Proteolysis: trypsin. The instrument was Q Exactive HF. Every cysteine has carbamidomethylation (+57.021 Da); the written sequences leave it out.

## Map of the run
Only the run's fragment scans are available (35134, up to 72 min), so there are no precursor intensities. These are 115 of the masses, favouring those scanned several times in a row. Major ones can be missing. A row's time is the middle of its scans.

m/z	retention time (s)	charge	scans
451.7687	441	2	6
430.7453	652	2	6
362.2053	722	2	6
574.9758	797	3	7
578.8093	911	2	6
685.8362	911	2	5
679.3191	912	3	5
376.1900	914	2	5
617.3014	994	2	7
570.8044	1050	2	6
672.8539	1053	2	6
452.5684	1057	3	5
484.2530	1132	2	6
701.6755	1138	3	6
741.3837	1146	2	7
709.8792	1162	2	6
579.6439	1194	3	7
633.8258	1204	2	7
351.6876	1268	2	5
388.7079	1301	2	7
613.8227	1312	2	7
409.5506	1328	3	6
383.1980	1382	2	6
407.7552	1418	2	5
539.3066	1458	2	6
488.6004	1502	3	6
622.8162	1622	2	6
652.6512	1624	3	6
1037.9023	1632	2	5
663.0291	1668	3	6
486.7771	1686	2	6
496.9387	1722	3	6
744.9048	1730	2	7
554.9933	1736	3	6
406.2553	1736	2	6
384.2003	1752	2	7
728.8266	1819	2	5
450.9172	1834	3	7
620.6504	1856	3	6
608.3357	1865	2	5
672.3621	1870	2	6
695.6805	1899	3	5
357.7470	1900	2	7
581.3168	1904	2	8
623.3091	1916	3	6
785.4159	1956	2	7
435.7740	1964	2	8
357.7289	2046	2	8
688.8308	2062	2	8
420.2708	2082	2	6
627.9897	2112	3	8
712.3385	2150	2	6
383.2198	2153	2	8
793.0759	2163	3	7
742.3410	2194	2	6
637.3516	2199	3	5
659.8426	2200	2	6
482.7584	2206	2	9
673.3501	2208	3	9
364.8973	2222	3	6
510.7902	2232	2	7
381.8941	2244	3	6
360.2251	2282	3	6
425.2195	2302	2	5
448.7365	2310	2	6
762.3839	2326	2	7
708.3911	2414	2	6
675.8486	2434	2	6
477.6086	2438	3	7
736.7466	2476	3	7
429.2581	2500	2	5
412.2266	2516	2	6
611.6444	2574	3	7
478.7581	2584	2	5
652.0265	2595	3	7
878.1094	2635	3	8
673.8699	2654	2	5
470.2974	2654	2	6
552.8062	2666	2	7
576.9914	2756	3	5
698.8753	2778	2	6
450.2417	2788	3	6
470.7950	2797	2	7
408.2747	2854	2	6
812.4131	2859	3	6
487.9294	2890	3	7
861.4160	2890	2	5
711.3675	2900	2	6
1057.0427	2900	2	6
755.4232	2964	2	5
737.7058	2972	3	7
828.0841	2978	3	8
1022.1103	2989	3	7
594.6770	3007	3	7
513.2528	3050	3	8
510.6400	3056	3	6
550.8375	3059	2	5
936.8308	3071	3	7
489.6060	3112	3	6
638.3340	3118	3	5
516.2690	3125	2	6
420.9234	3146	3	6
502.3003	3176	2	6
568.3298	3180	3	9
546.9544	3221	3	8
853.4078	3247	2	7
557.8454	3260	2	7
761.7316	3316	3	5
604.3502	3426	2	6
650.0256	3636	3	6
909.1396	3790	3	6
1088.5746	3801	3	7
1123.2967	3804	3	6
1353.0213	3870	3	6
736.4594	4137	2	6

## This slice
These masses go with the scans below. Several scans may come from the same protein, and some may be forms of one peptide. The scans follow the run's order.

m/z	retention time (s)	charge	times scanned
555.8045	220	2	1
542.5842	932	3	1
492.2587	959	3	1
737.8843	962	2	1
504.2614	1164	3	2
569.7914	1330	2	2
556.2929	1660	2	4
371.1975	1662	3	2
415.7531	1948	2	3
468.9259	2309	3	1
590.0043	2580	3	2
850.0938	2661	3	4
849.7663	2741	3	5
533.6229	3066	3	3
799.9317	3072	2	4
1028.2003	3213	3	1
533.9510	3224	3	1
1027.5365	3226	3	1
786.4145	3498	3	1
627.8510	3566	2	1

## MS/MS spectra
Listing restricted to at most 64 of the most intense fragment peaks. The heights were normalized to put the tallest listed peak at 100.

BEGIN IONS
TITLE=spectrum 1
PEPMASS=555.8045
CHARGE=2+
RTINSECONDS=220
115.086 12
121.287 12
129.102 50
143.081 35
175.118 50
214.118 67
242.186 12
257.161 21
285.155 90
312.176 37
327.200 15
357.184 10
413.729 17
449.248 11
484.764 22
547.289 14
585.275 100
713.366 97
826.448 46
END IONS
Sequence: unknown

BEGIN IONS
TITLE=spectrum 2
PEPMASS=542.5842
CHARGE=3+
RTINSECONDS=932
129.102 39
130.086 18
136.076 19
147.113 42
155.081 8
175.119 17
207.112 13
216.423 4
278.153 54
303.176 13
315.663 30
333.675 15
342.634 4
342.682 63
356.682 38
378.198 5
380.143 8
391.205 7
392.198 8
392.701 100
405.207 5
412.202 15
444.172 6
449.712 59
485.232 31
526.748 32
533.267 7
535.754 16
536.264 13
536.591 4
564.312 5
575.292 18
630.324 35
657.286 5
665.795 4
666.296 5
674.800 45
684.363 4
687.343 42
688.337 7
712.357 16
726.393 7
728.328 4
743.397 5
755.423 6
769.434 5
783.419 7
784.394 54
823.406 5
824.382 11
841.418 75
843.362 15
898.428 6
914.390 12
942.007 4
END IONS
Sequence: AYRPSHADATYDMK, probability 99%
Matched peaks:
| m/z | ion |
|---|---|
| 129.102 | y1-H2O |
| 130.086 | y1-NH3 |
| 136.076 | imm Y |
| 147.113 | y1 |
| 207.112 | a2 |
| 278.153 | y2 |
| 356.682 | b6^2 |
| 380.143 | int TYD |
| 391.205 | b3 |
| 392.198 | b7^2 |
| 449.712 | b8^2 |
| 485.232 | b9^2 |
| 526.748 | b10-H2O^2 |
| 535.754 | b10^2 |
| 575.292 | b5 |
| 657.286 | y5 |
| 665.795 | b12-H2O^2 |
| 666.296 | b12-NH3^2 |
| 674.800 | b12^2 |
| 684.363 | a6 |
| 712.357 | b6 |
| 728.328 | y6 |
| 843.362 | y7 |
| 898.428 | b8 |
| 914.390 | y8 |

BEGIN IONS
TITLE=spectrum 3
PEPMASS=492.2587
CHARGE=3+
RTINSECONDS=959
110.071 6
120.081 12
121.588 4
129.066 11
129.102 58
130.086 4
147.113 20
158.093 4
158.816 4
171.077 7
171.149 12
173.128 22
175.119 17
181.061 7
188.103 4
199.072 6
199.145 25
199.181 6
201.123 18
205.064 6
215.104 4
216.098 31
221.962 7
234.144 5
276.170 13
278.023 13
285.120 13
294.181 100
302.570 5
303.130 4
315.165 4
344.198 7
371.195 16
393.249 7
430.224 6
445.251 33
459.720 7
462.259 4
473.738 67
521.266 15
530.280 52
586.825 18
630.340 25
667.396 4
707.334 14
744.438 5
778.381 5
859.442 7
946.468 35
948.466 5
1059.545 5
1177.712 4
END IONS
Sequence: TNSLISGDNKGAAAR, probability 99%
Matched peaks:
| m/z | ion |
|---|---|
| 129.066 | int GA |
| 158.093 | y1-NH3 |
| 173.128 | int SL-CO |
| 175.119 | y1 |
| 188.103 | a2 |
| 199.072 | b2-NH3 |
| 201.123 | int SL |
| 216.098 | b2 |
| 285.120 | b3-H2O |
| 303.130 | b3 |
| 315.165 | int NSL |
| 344.198 | y7^2 |
| 430.224 | y9^2 |
| 445.251 | y5 |
| 473.738 | y10^2 |
| 530.280 | y11^2 |
| 586.825 | y12^2 |
| 630.340 | y13^2 |
| 859.442 | y9 |
| 946.468 | y10 |
| 1059.545 | y11 |

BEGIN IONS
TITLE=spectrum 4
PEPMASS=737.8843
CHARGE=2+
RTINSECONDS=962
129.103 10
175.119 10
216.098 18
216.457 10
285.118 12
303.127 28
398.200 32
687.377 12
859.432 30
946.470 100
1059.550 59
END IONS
The same neutral mass as scan 3, at another charge and at about the same time. Shared peaks include that scan's b2, b3, y1, y9, y10 and y11.
Sequence: TNSLISGDNKGAAAR, probability 99%
Matched peaks:
| m/z | ion |
|---|---|
| 175.119 | y1 |
| 216.098 | b2 |
| 285.118 | b3-H2O |
| 303.127 | b3 |
| 398.200 | b4-H2O |
| 687.377 | y7 |
| 859.432 | y9 |
| 946.470 | y10 |
| 1059.550 | y11 |

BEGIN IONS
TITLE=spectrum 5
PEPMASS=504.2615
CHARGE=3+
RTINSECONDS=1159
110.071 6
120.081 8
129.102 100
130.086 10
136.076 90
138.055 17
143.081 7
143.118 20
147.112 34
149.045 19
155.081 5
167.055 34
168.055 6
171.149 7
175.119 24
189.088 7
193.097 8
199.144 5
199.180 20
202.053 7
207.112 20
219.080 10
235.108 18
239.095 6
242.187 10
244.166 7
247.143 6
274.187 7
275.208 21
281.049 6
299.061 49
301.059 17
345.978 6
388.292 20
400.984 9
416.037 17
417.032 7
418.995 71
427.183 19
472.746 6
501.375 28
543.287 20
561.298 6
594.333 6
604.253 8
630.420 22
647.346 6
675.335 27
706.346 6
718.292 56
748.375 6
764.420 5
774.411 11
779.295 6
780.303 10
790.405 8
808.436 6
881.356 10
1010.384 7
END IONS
Sequence: SMRNN(+0.98)GGYEIIKK, probability 80% / SMRN(+0.98)NGGYEIIKK, probability 20%
Too few site-determining ions to place the modification firmly.
Matched peaks (top candidate):
| m/z | ion |
|---|---|
| 129.102 | y1-H2O |
| 130.086 | y1-NH3 |
| 136.076 | imm Y |
| 147.112 | y1 |
| 219.080 | b2 |
| 275.208 | y2 |
| 388.292 | y3 |
| 501.375 | y4 |
| 604.253 | b5 |
| 630.420 | y5 |
| 718.292 | b7 |
| 881.356 | b8 |

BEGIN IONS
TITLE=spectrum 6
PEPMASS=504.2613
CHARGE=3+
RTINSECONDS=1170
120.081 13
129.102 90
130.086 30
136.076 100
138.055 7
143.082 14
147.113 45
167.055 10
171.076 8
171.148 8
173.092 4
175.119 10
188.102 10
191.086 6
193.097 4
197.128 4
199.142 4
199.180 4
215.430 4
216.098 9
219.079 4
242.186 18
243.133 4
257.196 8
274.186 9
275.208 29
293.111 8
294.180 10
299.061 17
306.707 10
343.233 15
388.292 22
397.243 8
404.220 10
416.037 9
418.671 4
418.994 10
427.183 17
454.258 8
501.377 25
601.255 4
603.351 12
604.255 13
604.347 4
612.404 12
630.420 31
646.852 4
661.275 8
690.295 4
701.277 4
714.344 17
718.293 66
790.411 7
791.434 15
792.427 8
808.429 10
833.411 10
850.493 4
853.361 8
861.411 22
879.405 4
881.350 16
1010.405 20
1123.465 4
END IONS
Sequence: SMRNN(+0.98)GGYEIIKK, probability 85% / SMRN(+0.98)NGGYEIIKK, probability 10%
Too few site-determining ions to place the modification firmly.
Matched peaks (top candidate):
| m/z | ion |
|---|---|
| 129.102 | y1-H2O |
| 130.086 | y1-NH3 |
| 136.076 | imm Y |
| 147.113 | y1 |
| 191.086 | a2 |
| 219.079 | b2 |
| 242.186 | int IK |
| 243.133 | int EI |
| 257.196 | y2-H2O |
| 275.208 | y2 |
| 293.111 | int YE |
| 306.707 | y5-H2O^2 |
| 388.292 | y3 |
| 397.243 | y6^2 |
| 454.258 | y8^2 |
| 501.377 | y4 |
| 604.255 | b5 |
| 612.404 | y5-H2O |
| 630.420 | y5 |
| 646.852 | y11^2 |
| 661.275 | b6 |
| 690.295 | a7 |
| 701.277 | b7-NH3 |
| 718.293 | b7 |
| 850.493 | y7 |
| 853.361 | a8 |
| 881.350 | b8 |
| 1010.405 | b9 |
| 1123.465 | b10 |

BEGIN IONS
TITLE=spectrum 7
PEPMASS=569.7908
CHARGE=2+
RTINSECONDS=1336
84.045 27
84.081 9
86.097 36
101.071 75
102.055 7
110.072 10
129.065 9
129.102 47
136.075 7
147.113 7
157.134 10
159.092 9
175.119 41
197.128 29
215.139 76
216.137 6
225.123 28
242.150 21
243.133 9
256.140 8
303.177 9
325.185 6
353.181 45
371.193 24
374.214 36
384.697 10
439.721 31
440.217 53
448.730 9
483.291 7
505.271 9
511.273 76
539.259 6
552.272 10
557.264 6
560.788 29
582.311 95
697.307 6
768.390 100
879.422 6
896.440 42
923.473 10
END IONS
Sequence: ELQWAHAQR, probability 99%
Matched peaks:
| m/z | ion |
|---|---|
| 84.045 | imm E-H2O |
| 86.097 | imm L/I |
| 101.071 | imm Q |
| 102.055 | a1 |
| 110.072 | imm H |
| 159.092 | imm W |
| 175.119 | y1 |
| 215.139 | a2 |
| 225.123 | b2-H2O |
| 242.150 | int LQ |
| 243.133 | b2 |
| 256.140 | y4^2 |
| 303.177 | y2 |
| 353.181 | b3-H2O |
| 371.193 | b3 |
| 374.214 | y3 |
| 384.697 | y6^2 |
| 440.217 | y7-NH3^2 |
| 448.730 | y7^2 |
| 505.271 | y8^2 |
| 511.273 | y4 |
| 539.259 | b4-H2O |
| 557.264 | b4 |
| 560.788 | precursor-H2O^2 |
| 582.311 | y5 |
| 768.390 | y6 |
| 879.422 | y7-NH3 |
| 896.440 | y7 |

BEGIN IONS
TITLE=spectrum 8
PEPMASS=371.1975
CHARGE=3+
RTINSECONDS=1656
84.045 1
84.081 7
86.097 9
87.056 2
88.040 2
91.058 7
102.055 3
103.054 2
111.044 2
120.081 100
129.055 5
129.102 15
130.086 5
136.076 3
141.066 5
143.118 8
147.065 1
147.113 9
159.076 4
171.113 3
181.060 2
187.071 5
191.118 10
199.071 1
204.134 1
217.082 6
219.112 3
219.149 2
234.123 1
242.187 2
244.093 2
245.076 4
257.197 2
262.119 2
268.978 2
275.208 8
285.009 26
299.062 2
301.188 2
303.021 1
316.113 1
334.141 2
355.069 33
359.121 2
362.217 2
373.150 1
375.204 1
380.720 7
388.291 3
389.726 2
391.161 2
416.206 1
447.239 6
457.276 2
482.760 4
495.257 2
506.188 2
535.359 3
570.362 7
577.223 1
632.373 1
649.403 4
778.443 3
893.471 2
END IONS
Sequence: FADENFKLK, probability 98%
Matched peaks:
| m/z | ion |
|---|---|
| 84.045 | imm E-H2O |
| 84.081 | imm K-NH3 |
| 86.097 | imm L/I |
| 87.056 | imm N |
| 88.040 | imm D |
| 102.055 | imm E |
| 120.081 | imm F |
| 129.102 | y1-H2O |
| 130.086 | y1-NH3 |
| 147.113 | y1 |
| 159.076 | int AD-CO |
| 187.071 | int AD |
| 191.118 | a2 |
| 217.082 | int DE-CO |
| 219.112 | b2 |
| 234.123 | int NF-CO |
| 242.187 | y2-H2O |
| 244.093 | int EN |
| 245.076 | int DE |
| 262.119 | int NF |
| 316.113 | int ADE |
| 334.141 | b3 |
| 359.121 | int DEN |
| 373.150 | int ENF-H2O |
| 380.720 | y6-H2O^2 |
| 388.291 | y3 |
| 389.726 | y6^2 |
| 391.161 | int ENF |
| 447.239 | y7^2 |
| 482.760 | y8^2 |
| 506.188 | int DENF |
| 535.359 | y4 |
| 577.223 | b5 |
| 632.373 | y5-NH3 |
| 649.403 | y5 |
| 778.443 | y6 |
| 893.471 | y7 |

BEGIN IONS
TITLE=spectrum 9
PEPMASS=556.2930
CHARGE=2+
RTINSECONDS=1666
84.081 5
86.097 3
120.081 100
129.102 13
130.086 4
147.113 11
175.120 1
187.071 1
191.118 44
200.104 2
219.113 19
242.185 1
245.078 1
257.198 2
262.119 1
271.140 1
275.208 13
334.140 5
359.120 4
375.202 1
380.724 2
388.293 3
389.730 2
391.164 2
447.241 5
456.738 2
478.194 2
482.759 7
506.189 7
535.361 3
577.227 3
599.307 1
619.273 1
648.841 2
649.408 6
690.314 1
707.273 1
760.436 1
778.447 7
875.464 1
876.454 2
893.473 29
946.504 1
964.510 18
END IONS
Same neutral mass as scan 8, at another charge and at about the same time. The peaks in common include that scan's y3, y4, y5, y6, y6^2, y7, y7^2 and y8^2.
Sequence: FADENFKLK, probability 95%
Matched peaks:
| m/z | ion |
|---|---|
| 84.081 | imm K-NH3 |
| 86.097 | imm L/I |
| 120.081 | imm F |
| 129.102 | y1-H2O |
| 130.086 | y1-NH3 |
| 147.113 | y1 |
| 187.071 | int AD |
| 191.118 | a2 |
| 219.113 | b2 |
| 242.185 | y2-H2O |
| 245.078 | int DE |
| 262.119 | int NF |
| 334.140 | b3 |
| 359.120 | int DEN |
| 380.724 | y6-H2O^2 |
| 388.293 | y3 |
| 389.730 | y6^2 |
| 391.164 | int ENF |
| 447.241 | y7^2 |
| 482.759 | y8^2 |
| 506.189 | int DENF |
| 535.361 | y4 |
| 577.227 | b5 |
| 649.408 | y5 |
| 707.273 | b6-NH3 |
| 760.436 | y6-H2O |
| 778.447 | y6 |
| 875.464 | y7-H2O |
| 876.454 | y7-NH3 |
| 893.473 | y7 |
| 946.504 | y8-H2O |
| 964.510 | y8 |

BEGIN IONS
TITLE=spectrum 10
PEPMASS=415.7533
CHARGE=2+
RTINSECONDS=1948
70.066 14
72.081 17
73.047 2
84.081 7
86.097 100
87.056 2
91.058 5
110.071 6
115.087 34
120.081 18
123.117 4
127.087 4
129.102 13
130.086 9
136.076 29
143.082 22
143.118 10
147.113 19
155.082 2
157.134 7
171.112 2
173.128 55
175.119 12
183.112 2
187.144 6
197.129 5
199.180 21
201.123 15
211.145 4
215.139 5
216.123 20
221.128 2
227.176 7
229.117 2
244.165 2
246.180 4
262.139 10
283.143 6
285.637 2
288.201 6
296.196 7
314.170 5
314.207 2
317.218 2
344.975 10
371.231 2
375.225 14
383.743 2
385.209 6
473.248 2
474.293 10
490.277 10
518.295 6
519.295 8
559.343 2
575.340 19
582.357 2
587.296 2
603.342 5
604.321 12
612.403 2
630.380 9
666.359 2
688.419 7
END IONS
Sequence: AALTVLDK, probability 95%
Matched peaks:
| m/z | ion |
|---|---|
| 72.081 | imm V |
| 84.081 | imm K-NH3 |
| 86.097 | imm L/I |
| 115.087 | a2 |
| 129.102 | y1-H2O |
| 130.086 | y1-NH3 |
| 143.082 | b2 |
| 147.113 | y1 |
| 262.139 | y2 |
| 296.196 | int LTV-H2O |
| 314.207 | int LTV |
| 371.231 | y7-H2O^2 |
| 375.225 | y3 |
| 474.293 | y4 |
| 575.340 | y5 |
| 688.419 | y6 |

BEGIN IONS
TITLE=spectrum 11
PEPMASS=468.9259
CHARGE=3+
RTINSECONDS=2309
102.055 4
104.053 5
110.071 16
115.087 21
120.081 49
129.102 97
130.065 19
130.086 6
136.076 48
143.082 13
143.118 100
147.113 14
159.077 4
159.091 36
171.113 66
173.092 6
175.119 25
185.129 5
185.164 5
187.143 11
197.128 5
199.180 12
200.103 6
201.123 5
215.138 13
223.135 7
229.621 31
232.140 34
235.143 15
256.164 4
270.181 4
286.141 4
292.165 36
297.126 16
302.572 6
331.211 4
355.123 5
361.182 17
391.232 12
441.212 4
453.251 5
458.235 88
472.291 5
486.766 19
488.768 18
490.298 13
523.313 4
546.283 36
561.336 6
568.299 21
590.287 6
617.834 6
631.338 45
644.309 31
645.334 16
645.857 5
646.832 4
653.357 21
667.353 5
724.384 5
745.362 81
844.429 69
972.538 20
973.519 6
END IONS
Sequence: VAVYKVTWPEGR, probability 99%
Matched peaks:
| m/z | ion |
|---|---|
| 102.055 | imm E |
| 136.076 | imm Y |
| 143.118 | a2 |
| 159.091 | imm W |
| 171.113 | b2 |
| 175.119 | y1 |
| 201.123 | int VT |
| 229.621 | y4^2 |
| 232.140 | y2 |
| 270.181 | b3 |
| 292.165 | int YK |
| 361.182 | y3 |
| 391.232 | int VYK |
| 441.212 | y4-NH3 |
| 458.235 | y4 |
| 486.766 | y8^2 |
| 561.336 | b5 |
| 568.299 | y9^2 |
| 617.834 | y10^2 |
| 644.309 | y5 |
| 653.357 | y11^2 |
| 745.362 | y6 |
| 844.429 | y7 |

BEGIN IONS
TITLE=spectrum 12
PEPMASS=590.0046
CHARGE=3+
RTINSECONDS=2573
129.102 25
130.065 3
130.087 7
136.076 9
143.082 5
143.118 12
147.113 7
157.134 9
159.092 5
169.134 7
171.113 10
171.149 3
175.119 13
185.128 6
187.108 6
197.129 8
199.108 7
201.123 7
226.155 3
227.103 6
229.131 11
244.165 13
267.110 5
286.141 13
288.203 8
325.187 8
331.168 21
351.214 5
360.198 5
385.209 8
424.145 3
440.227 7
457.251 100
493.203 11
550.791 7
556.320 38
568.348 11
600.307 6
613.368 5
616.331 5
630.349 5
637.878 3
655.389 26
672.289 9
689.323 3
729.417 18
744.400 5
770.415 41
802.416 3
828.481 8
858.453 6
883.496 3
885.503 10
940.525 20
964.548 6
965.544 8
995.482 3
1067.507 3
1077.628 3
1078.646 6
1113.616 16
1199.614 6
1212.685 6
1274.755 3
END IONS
Sequence: VKQ(+0.98)TTGIVGLDVVPNAR, probability 90%
Matched peaks:
| m/z | ion |
|---|---|
| 143.118 | int GI-CO |
| 169.134 | int VP-CO |
| 171.113 | int GI |
| 175.119 | y1 |
| 197.129 | int VP |
| 229.131 | y4^2 |
| 286.141 | int GLD |
| 360.198 | y3 |
| 385.209 | int VGLD |
| 440.227 | y4-NH3 |
| 457.251 | y4 |
| 556.320 | y5 |
| 616.331 | b6 |
| 655.389 | y6 |
| 729.417 | b7 |
| 770.415 | y7 |
| 828.481 | b8 |
| 883.496 | y8 |
| 885.503 | b9 |
| 940.525 | y9 |
| 1113.616 | b11 |
| 1212.685 | b12 |

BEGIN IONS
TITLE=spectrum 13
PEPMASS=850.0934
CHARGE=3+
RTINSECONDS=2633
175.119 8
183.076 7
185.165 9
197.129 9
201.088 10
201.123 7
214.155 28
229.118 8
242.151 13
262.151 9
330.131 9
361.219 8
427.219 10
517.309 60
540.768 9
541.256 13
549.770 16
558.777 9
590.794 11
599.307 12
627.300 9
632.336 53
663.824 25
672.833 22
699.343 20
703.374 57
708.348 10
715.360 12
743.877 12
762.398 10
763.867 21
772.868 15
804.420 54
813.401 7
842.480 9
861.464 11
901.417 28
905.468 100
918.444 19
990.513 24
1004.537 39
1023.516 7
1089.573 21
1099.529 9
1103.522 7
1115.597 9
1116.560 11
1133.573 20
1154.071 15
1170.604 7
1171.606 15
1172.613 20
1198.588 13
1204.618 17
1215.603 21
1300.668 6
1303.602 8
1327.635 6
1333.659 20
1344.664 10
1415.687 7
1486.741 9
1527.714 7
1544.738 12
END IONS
Sequence: QIFDSRGNPTVEAEVTTAN(+0.98)GVVSR, probability 99%
Matched peaks:
| m/z | ion |
|---|---|
| 175.119 | y1 |
| 183.076 | int EA-H2O |
| 201.088 | int EA |
| 201.123 | int TV |
| 214.155 | a2 |
| 229.118 | int VE |
| 242.151 | b2 |
| 262.151 | y2 |
| 330.131 | int EAE |
| 361.219 | y3 |
| 427.219 | int PTVE |
| 517.309 | y5 |
| 549.770 | b10-H2O^2 |
| 558.777 | b10^2 |
| 599.307 | b11-H2O^2 |
| 627.300 | int PTVEAE |
| 632.336 | y6 |
| 663.824 | b12-H2O^2 |
| 672.833 | b12^2 |
| 699.343 | b13-H2O^2 |
| 703.374 | y7 |
| 708.348 | b13^2 |
| 763.867 | b14-H2O^2 |
| 772.868 | b14^2 |
| 804.420 | y8 |
| 813.401 | b15-H2O^2 |
| 901.417 | b8-NH3 |
| 905.468 | y9 |
| 918.444 | b8 |
| 1004.537 | y10 |
| 1099.529 | b10-NH3 |
| 1133.573 | y11 |
| 1154.071 | y22^2 |
| 1198.588 | b11-NH3 |
| 1204.618 | y12 |
| 1215.603 | b11 |
| 1327.635 | b12-NH3 |
| 1333.659 | y13 |
| 1344.664 | b12 |
| 1415.687 | b13 |
| 1527.714 | b14-NH3 |
| 1544.738 | b14 |

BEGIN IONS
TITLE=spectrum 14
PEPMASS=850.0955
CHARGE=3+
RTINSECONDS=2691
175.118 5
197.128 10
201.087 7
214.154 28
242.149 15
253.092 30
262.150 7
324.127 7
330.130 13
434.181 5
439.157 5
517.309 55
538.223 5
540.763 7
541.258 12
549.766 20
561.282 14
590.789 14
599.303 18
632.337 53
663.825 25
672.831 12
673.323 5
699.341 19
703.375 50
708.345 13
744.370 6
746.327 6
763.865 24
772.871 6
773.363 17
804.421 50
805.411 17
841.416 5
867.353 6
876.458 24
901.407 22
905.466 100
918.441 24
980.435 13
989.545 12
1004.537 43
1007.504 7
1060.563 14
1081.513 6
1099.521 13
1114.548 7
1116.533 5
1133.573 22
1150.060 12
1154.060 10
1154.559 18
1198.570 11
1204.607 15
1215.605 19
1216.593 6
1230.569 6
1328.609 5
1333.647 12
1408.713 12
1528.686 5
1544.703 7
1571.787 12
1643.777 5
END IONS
The same precursor as scan 13. The peaks in common include that scan's y7, y8, y9, y10, y11, y12, y13 and y22^2.
Sequence: QIFDSRGNPTVEAEVTTAN(+0.98)GVVSR, probability 99%
Matched peaks:
| m/z | ion |
|---|---|
| 175.118 | y1 |
| 201.087 | int EA |
| 214.154 | a2 |
| 242.149 | b2 |
| 262.150 | y2 |
| 330.130 | int EAE |
| 517.309 | y5 |
| 549.766 | b10-H2O^2 |
| 599.303 | b11-H2O^2 |
| 632.337 | y6 |
| 663.825 | b12-H2O^2 |
| 672.831 | b12^2 |
| 699.341 | b13-H2O^2 |
| 703.375 | y7 |
| 708.345 | b13^2 |
| 763.865 | b14-H2O^2 |
| 772.871 | b14^2 |
| 804.421 | y8 |
| 901.407 | b8-NH3 |
| 905.466 | y9 |
| 918.441 | b8 |
| 1004.537 | y10 |
| 1099.521 | b10-NH3 |
| 1116.533 | b10 |
| 1133.573 | y11 |
| 1154.060 | y22^2 |
| 1154.559 | y22^2 13C |
| 1198.570 | b11-NH3 |
| 1204.607 | y12 |
| 1215.605 | b11 |
| 1333.647 | y13 |
| 1643.777 | b15 |

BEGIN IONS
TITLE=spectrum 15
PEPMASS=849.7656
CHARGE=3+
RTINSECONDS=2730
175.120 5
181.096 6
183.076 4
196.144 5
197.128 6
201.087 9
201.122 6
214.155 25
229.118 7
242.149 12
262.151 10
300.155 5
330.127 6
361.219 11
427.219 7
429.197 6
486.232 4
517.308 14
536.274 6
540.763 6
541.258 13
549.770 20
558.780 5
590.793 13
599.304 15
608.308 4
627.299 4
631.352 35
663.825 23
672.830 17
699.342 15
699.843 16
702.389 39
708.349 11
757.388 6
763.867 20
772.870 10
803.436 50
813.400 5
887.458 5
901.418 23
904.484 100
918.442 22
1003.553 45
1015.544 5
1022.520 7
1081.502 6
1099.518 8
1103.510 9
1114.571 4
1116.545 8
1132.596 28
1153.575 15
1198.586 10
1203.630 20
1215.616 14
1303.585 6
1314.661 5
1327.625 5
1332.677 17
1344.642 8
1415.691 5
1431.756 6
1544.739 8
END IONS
Against scan 13, the neutral mass is about 0.98 Da lighter. Recurring here: that scan's b13, b13^2, b14, b14^2, y1, y2, y3 and y5. Moved by the same mass: that scan's y6 to 631.352, y7 to 702.389, y8 to 803.436, y9 to 904.484, y10 to 1003.553.
Sequence: QIFDSRGNPTVEAEVTTANGVVSR, probability 99%
Matched peaks:
| m/z | ion |
|---|---|
| 175.120 | y1 |
| 183.076 | int EA-H2O |
| 201.087 | int EA |
| 201.122 | int TV |
| 214.155 | a2 |
| 229.118 | int VE |
| 242.149 | b2 |
| 262.151 | y2 |
| 300.155 | int VEA |
| 330.127 | int EAE |
| 361.219 | y3 |
| 427.219 | int PTVE |
| 429.197 | int VEAE |
| 486.232 | b4-H2O |
| 517.308 | y5 |
| 549.770 | b10-H2O^2 |
| 558.780 | b10^2 |
| 599.304 | b11-H2O^2 |
| 608.308 | b11^2 |
| 627.299 | int PTVEAE |
| 631.352 | y6 |
| 663.825 | b12-H2O^2 |
| 672.830 | b12^2 |
| 699.342 | b13-H2O^2 |
| 699.843 | b13-NH3^2 |
| 702.389 | y7 |
| 708.349 | b13^2 |
| 763.867 | b14-H2O^2 |
| 772.870 | b14^2 |
| 803.436 | y8 |
| 813.400 | b15-H2O^2 |
| 887.458 | y9-NH3 |
| 901.418 | b8-NH3 |
| 904.484 | y9 |
| 918.442 | b8 |
| 1003.553 | y10 |
| 1022.520 | y20^2 |
| 1099.518 | b10-NH3 |
| 1116.545 | b10 |
| 1132.596 | y11 |
| 1153.575 | y22^2 |
| 1198.586 | b11-NH3 |
| 1203.630 | y12 |
| 1215.616 | b11 |
| 1314.661 | y13-H2O |
| 1327.625 | b12-NH3 |
| 1332.677 | y13 |
| 1344.642 | b12 |
| 1415.691 | b13 |
| 1431.756 | y14 |
| 1544.739 | b14 |

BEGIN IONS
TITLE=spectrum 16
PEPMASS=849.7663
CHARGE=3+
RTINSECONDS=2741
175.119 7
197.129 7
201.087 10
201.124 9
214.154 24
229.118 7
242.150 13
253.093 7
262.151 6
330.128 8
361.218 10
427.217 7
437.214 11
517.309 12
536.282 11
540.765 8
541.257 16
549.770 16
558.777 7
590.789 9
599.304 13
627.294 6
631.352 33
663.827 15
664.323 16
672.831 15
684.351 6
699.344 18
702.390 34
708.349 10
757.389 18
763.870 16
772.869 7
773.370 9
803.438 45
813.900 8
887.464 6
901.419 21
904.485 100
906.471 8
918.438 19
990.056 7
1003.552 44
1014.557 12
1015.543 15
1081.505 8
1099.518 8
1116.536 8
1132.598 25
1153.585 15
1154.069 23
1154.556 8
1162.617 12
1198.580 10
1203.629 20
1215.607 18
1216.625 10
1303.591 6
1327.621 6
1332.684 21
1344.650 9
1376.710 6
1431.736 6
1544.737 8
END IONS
The same precursor as scan 15 and at about the same time. Shared peaks include that scan's y8, y9, y10, y11, y12, y13, y14 and y22^2.
Sequence: QIFDSRGNPTVEAEVTTANGVVSR, probability 99%
Matched peaks:
| m/z | ion |
|---|---|
| 175.119 | y1 |
| 201.087 | int EA |
| 201.124 | int TV |
| 214.154 | a2 |
| 229.118 | int VE |
| 242.150 | b2 |
| 262.151 | y2 |
| 330.128 | int EAE |
| 361.218 | y3 |
| 427.217 | int PTVE |
| 517.309 | y5 |
| 549.770 | b10-H2O^2 |
| 558.777 | b10^2 |
| 599.304 | b11-H2O^2 |
| 627.294 | int PTVEAE |
| 631.352 | y6 |
| 663.827 | b12-H2O^2 |
| 664.323 | b12-NH3^2 |
| 672.831 | b12^2 |
| 699.344 | b13-H2O^2 |
| 702.390 | y7 |
| 708.349 | b13^2 |
| 763.870 | b14-H2O^2 |
| 772.869 | b14^2 |
| 773.370 | b14^2 13C |
| 803.438 | y8 |
| 813.900 | b15-NH3^2 |
| 887.464 | y9-NH3 |
| 901.419 | b8-NH3 |
| 904.485 | y9 |
| 918.438 | b8 |
| 1003.552 | y10 |
| 1099.518 | b10-NH3 |
| 1116.536 | b10 |
| 1132.598 | y11 |
| 1153.585 | y22^2 |
| 1198.580 | b11-NH3 |
| 1203.629 | y12 |
| 1215.607 | b11 |
| 1327.621 | b12-NH3 |
| 1332.684 | y13 |
| 1344.650 | b12 |
| 1431.736 | y14 |
| 1544.737 | b14 |

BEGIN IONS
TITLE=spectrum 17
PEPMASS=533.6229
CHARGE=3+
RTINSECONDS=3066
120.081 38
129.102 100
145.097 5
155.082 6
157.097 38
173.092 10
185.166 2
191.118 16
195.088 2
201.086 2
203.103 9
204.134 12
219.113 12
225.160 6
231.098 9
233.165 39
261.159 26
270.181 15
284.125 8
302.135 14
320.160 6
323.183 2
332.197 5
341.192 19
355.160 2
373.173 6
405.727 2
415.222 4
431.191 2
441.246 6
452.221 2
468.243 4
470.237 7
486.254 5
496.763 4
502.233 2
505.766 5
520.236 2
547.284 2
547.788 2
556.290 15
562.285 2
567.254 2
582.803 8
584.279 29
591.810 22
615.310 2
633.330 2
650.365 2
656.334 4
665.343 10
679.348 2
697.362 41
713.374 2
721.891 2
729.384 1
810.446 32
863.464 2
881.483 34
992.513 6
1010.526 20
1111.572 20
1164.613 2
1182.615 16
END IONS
Sequence: GVLFATEALLNEHGK, probability 99%
Matched peaks:
| m/z | ion |
|---|---|
| 120.081 | imm F |
| 129.102 | a2 |
| 145.097 | int AT-CO |
| 155.082 | int AT-H2O |
| 157.097 | b2 |
| 173.092 | int AT |
| 191.118 | int FA-CO |
| 195.088 | int HG |
| 201.086 | int EA |
| 203.103 | int TE-CO |
| 204.134 | y2 |
| 219.113 | int FA |
| 231.098 | int TE |
| 233.165 | int LF-CO |
| 261.159 | int LF |
| 270.181 | b3 |
| 284.125 | int ATE-H2O |
| 302.135 | int ATE |
| 320.160 | int FAT |
| 323.183 | y3-H2O |
| 332.197 | int LFA |
| 341.192 | y3 |
| 373.173 | int ATEA |
| 405.727 | y7^2 |
| 415.222 | int TEAL |
| 441.246 | y8^2 |
| 452.221 | y4-H2O |
| 470.237 | y4 |
| 496.763 | y9-H2O^2 |
| 505.766 | y9^2 |
| 547.284 | y10-H2O^2 |
| 547.788 | y10-H2O^2 13C |
| 556.290 | y10^2 |
| 567.254 | y5-NH3 |
| 582.803 | y11-H2O^2 |
| 584.279 | y5 |
| 591.810 | y11^2 |
| 656.334 | y12-H2O^2 |
| 665.343 | y12^2 |
| 679.348 | y6-H2O |
| 697.362 | y6 |
| 713.374 | y13-NH3^2 |
| 721.891 | y13^2 |
| 810.446 | y7 |
| 881.483 | y8 |
| 992.513 | y9-H2O |
| 1010.526 | y9 |
| 1111.572 | y10 |
| 1182.615 | y11 |

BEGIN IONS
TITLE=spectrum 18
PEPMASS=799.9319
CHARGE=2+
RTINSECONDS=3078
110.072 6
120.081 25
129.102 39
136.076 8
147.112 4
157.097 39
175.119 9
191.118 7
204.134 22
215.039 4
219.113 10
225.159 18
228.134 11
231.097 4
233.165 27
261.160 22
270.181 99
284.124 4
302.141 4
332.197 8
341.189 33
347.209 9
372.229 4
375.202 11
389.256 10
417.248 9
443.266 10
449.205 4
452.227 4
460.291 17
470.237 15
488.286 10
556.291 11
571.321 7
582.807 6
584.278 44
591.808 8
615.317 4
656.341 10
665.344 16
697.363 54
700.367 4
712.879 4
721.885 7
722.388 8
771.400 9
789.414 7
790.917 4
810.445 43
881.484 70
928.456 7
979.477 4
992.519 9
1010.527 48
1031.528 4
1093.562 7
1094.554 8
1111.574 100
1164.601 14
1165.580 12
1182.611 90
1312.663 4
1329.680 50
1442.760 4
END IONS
The same neutral mass as scan 17, at another charge and at about the same time. Shared peaks include scan 17's y8, y9, y10, y10^2, y11, y11^2, y12^2 and y13^2.
Sequence: GVLFATEALLNEHGK, probability 99%
Matched peaks:
| m/z | ion |
|---|---|
| 110.072 | imm H |
| 120.081 | imm F |
| 129.102 | a2 |
| 147.112 | y1 |
| 157.097 | b2 |
| 191.118 | int FA-CO |
| 204.134 | y2 |
| 219.113 | int FA |
| 228.134 | int LN |
| 231.097 | int TE |
| 233.165 | int LF-CO |
| 261.160 | int LF |
| 270.181 | b3 |
| 332.197 | int LFA |
| 389.256 | a4 |
| 417.248 | b4 |
| 449.205 | int FATE |
| 452.227 | y4-H2O |
| 460.291 | a5 |
| 470.237 | y4 |
| 488.286 | b5 |
| 556.291 | y10^2 |
| 571.321 | b6-H2O |
| 582.807 | y11-H2O^2 |
| 584.278 | y5 |
| 591.808 | y11^2 |
| 656.341 | y12-H2O^2 |
| 665.344 | y12^2 |
| 697.363 | y6 |
| 700.367 | b7-H2O |
| 712.879 | y13-H2O^2 |
| 721.885 | y13^2 |
| 722.388 | y13^2 13C |
| 771.400 | b8-H2O |
| 789.414 | b8 |
| 810.445 | y7 |
| 881.484 | y8 |
| 992.519 | y9-H2O |
| 1010.527 | y9 |
| 1093.562 | y10-H2O |
| 1094.554 | y10-NH3 |
| 1111.574 | y10 |
| 1164.601 | y11-H2O |
| 1165.580 | y11-NH3 |
| 1182.611 | y11 |
| 1312.663 | y12-NH3 |
| 1329.680 | y12 |
| 1442.760 | y13 |

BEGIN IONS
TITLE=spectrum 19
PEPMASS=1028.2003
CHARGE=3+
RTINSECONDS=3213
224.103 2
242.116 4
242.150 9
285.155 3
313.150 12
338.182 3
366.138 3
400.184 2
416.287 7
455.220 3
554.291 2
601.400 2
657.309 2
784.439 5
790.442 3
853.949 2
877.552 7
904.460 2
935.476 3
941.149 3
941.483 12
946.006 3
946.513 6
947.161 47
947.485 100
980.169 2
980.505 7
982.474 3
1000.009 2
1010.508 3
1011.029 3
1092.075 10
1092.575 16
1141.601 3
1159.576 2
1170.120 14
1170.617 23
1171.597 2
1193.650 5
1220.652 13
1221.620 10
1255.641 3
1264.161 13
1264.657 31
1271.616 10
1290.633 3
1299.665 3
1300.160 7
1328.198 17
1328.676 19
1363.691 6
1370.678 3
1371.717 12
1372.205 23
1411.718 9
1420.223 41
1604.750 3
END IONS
Sequence: AAVPSGASTGVYEALELRDGGSDYLGKGVLK as its M+2 isotope, probability 99%
Matched peaks:
| m/z | ion |
|---|---|
| 242.150 | b3 |
| 313.150 | int PSGA |
| 400.184 | int PSGAS |
| 416.287 | y4 |
| 554.291 | b7 |
| 601.400 | y6 |
| 853.949 | y16^2 |
| 877.552 | y8 |
| 935.476 | b19-H2O^2 |
| 946.006 | y18^2 |
| 946.513 | y18^2 13C |
| 980.169 | y29^3 |
| 980.505 | y29^3 13C |
| 1092.075 | y20^2 |
| 1092.575 | y20^2 13C |
| 1141.601 | y21^2 |
| 1170.120 | y22^2 |
| 1170.617 | y22^2 13C |
| 1193.650 | y12 |
| 1220.652 | y23^2 |
| 1255.641 | y24-NH3^2 |
| 1264.161 | y24^2 |
| 1264.657 | y24^2 13C |
| 1299.665 | y25^2 |
| 1300.160 | y25^2 13C |
| 1328.198 | y26^2 |
| 1371.717 | y27^2 |
| 1411.718 | y28-NH3^2 |
| 1420.223 | y28^2 |

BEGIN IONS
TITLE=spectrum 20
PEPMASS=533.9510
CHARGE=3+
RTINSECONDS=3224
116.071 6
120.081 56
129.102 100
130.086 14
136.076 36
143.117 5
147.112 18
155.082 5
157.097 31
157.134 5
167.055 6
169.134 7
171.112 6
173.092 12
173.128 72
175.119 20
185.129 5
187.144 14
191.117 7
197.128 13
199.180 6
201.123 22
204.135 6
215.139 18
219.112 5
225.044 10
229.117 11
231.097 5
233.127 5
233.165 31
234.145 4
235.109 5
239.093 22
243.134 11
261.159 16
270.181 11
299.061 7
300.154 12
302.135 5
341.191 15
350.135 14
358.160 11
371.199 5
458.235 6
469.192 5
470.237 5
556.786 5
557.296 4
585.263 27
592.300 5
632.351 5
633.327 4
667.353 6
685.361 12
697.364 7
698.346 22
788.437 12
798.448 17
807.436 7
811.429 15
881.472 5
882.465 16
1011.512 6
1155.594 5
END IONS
Compared with scan 18, the neutral mass is about 0.98 Da heavier. Recurring here: that scan's b2, b3, y1, y2 and y4. Shifted by that mass: that scan's y5 to 585.263, y6 to 698.346, y7 to 811.429, y8 to 882.465, y9 to 1011.512.
Sequence: GVLFATEALLN(+0.98)EHGK, probability 99%
Matched peaks:
| m/z | ion |
|---|---|
| 120.081 | imm F |
| 129.102 | a2 |
| 130.086 | y1-NH3 |
| 147.112 | y1 |
| 157.097 | b2 |
| 204.135 | y2 |
| 270.181 | b3 |
| 302.135 | int ATE |
| 341.191 | y3 |
| 358.160 | int LN(+0.98)E |
| 470.237 | y4 |
| 556.786 | y10^2 |
| 585.263 | y5 |
| 592.300 | y11^2 |
| 698.346 | y6 |
| 811.429 | y7 |
| 882.465 | y8 |
| 1011.512 | y9 |

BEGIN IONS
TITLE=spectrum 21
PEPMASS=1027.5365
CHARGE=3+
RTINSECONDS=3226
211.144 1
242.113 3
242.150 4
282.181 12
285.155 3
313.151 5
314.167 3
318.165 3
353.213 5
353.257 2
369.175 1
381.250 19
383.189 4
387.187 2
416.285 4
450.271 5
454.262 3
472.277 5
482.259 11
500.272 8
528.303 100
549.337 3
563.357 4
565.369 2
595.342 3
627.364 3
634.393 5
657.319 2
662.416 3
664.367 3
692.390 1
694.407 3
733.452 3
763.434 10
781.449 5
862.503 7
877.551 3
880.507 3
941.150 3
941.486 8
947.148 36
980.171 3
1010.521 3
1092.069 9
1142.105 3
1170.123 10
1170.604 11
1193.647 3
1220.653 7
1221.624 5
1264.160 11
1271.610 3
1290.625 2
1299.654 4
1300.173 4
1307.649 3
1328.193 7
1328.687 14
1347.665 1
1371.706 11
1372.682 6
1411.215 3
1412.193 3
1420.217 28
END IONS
Sequence: AAVPSGASTGVYEALELRDGGSDYLGKGVLK, probability 90%
Matched peaks:
| m/z | ion |
|---|---|
| 242.113 | int PSG |
| 242.150 | b3 |
| 313.151 | int PSGA |
| 416.285 | y4 |
| 877.551 | y8 |
| 1010.521 | y19^2 |
| 1092.069 | y20^2 |
| 1170.123 | y22^2 |
| 1193.647 | y12 |
| 1220.653 | y23^2 |
| 1264.160 | y24^2 |
| 1299.654 | y25^2 |
| 1328.193 | y26^2 |
| 1328.687 | y26^2 13C |
| 1371.706 | y27^2 |
| 1411.215 | b29^2 |
| 1420.217 | y28^2 |

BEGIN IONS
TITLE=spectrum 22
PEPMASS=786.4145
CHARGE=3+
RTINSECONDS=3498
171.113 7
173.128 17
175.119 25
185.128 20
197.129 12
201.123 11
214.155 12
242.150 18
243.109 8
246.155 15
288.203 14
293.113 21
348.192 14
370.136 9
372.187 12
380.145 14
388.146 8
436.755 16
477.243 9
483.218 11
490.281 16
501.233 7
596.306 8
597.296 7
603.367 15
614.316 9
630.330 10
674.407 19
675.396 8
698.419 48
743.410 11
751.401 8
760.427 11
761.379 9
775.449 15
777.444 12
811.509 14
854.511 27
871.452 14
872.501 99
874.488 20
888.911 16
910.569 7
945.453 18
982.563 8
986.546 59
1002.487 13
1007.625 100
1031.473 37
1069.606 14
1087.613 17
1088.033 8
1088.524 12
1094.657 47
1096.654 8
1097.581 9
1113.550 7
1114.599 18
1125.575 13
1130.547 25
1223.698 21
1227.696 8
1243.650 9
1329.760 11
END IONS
Sequence: DGNTLLKEMQIQNPTAIMIAR, probability 99%
Matched peaks:
| m/z | ion |
|---|---|
| 175.119 | y1 |
| 246.155 | y2 |
| 370.136 | b4-H2O |
| 388.146 | b4 |
| 436.755 | y8^2 |
| 483.218 | b5-H2O |
| 490.281 | y4 |
| 501.233 | b5 |
| 596.306 | b6-H2O |
| 597.296 | b6-NH3 |
| 603.367 | y5 |
| 614.316 | b6 |
| 674.407 | y6 |
| 775.449 | y7 |
| 871.452 | b8 |
| 872.501 | y8 |
| 986.546 | y9 |
| 1002.487 | b9 |
| 1097.581 | y10-NH3 |
| 1114.599 | y10 |
| 1130.547 | b10 |
| 1227.696 | y11 |
| 1243.650 | b11 |

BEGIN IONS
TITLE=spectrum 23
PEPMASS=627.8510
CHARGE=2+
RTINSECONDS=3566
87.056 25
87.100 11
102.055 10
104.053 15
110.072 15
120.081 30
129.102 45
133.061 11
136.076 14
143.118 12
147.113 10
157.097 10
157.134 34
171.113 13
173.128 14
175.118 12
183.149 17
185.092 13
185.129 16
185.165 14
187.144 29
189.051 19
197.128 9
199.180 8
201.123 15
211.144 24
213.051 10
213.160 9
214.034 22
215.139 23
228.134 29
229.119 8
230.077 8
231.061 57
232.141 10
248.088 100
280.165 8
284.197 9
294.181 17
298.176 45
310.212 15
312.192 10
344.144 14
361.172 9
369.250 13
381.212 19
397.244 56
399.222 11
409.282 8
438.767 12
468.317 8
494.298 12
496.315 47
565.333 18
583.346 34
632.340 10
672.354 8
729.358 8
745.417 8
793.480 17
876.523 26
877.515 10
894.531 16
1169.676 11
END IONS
Sequence: SPIVVSPLTIND, probability 75%
Matched peaks:
| m/z | ion |
|---|---|
| 87.056 | imm N |
| 157.097 | a2 |
| 183.149 | int PI-CO |
| 185.092 | b2 |
| 185.165 | int IV-CO |
| 187.144 | int LT-CO |
| 197.128 | int LT-H2O |
| 211.144 | int PI |
| 213.160 | int IV |
| 215.139 | int LT |
| 228.134 | int IN |
| 230.077 | y2-H2O |
| 231.061 | y2-NH3 |
| 248.088 | y2 |
| 280.165 | b3-H2O |
| 294.181 | int PLT-H2O |
| 298.176 | b3 |
| 310.212 | int PIV |
| 312.192 | int PLT |
| 344.144 | y3-NH3 |
| 361.172 | y3 |
| 369.250 | a4 |
| 397.244 | b4 |
| 399.222 | int SPLT |
| 409.282 | int PIVV |
| 468.317 | a5 |
| 496.315 | b5 |
| 565.333 | b6-H2O |
| 583.346 | b6 |
| 672.354 | y6 |
| 793.480 | b8 |
| 876.523 | b9-H2O |
| 894.531 | b9 |

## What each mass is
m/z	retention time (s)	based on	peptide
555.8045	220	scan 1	no label
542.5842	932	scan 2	AYRPSHADATYDMK
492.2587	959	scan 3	TNSLISGDNKGAAAR
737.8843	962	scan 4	TNSLISGDNKGAAAR
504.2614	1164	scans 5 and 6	SMRNN(+0.98)GGYEIIKK (site uncertain)
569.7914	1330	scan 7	ELQWAHAQR
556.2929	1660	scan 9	FADENFKLK
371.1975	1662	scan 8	FADENFKLK
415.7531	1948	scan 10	AALTVLDK
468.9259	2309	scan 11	VAVYKVTWPEGR
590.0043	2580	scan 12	VKQ(+0.98)TTGIVGLDVVPNAR
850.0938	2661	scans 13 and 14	QIFDSRGNPTVEAEVTTAN(+0.98)GVVSR
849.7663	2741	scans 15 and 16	QIFDSRGNPTVEAEVTTANGVVSR
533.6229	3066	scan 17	GVLFATEALLNEHGK
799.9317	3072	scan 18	GVLFATEALLNEHGK
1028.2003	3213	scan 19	AAVPSGASTGVYEALELRDGGSDYLGKGVLK as its M+2 isotope
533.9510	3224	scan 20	GVLFATEALLN(+0.98)EHGK
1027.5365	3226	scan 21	AAVPSGASTGVYEALELRDGGSDYLGKGVLK
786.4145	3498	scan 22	DGNTLLKEMQIQNPTAIMIAR
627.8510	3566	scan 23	SPIVVSPLTIND (uncertain)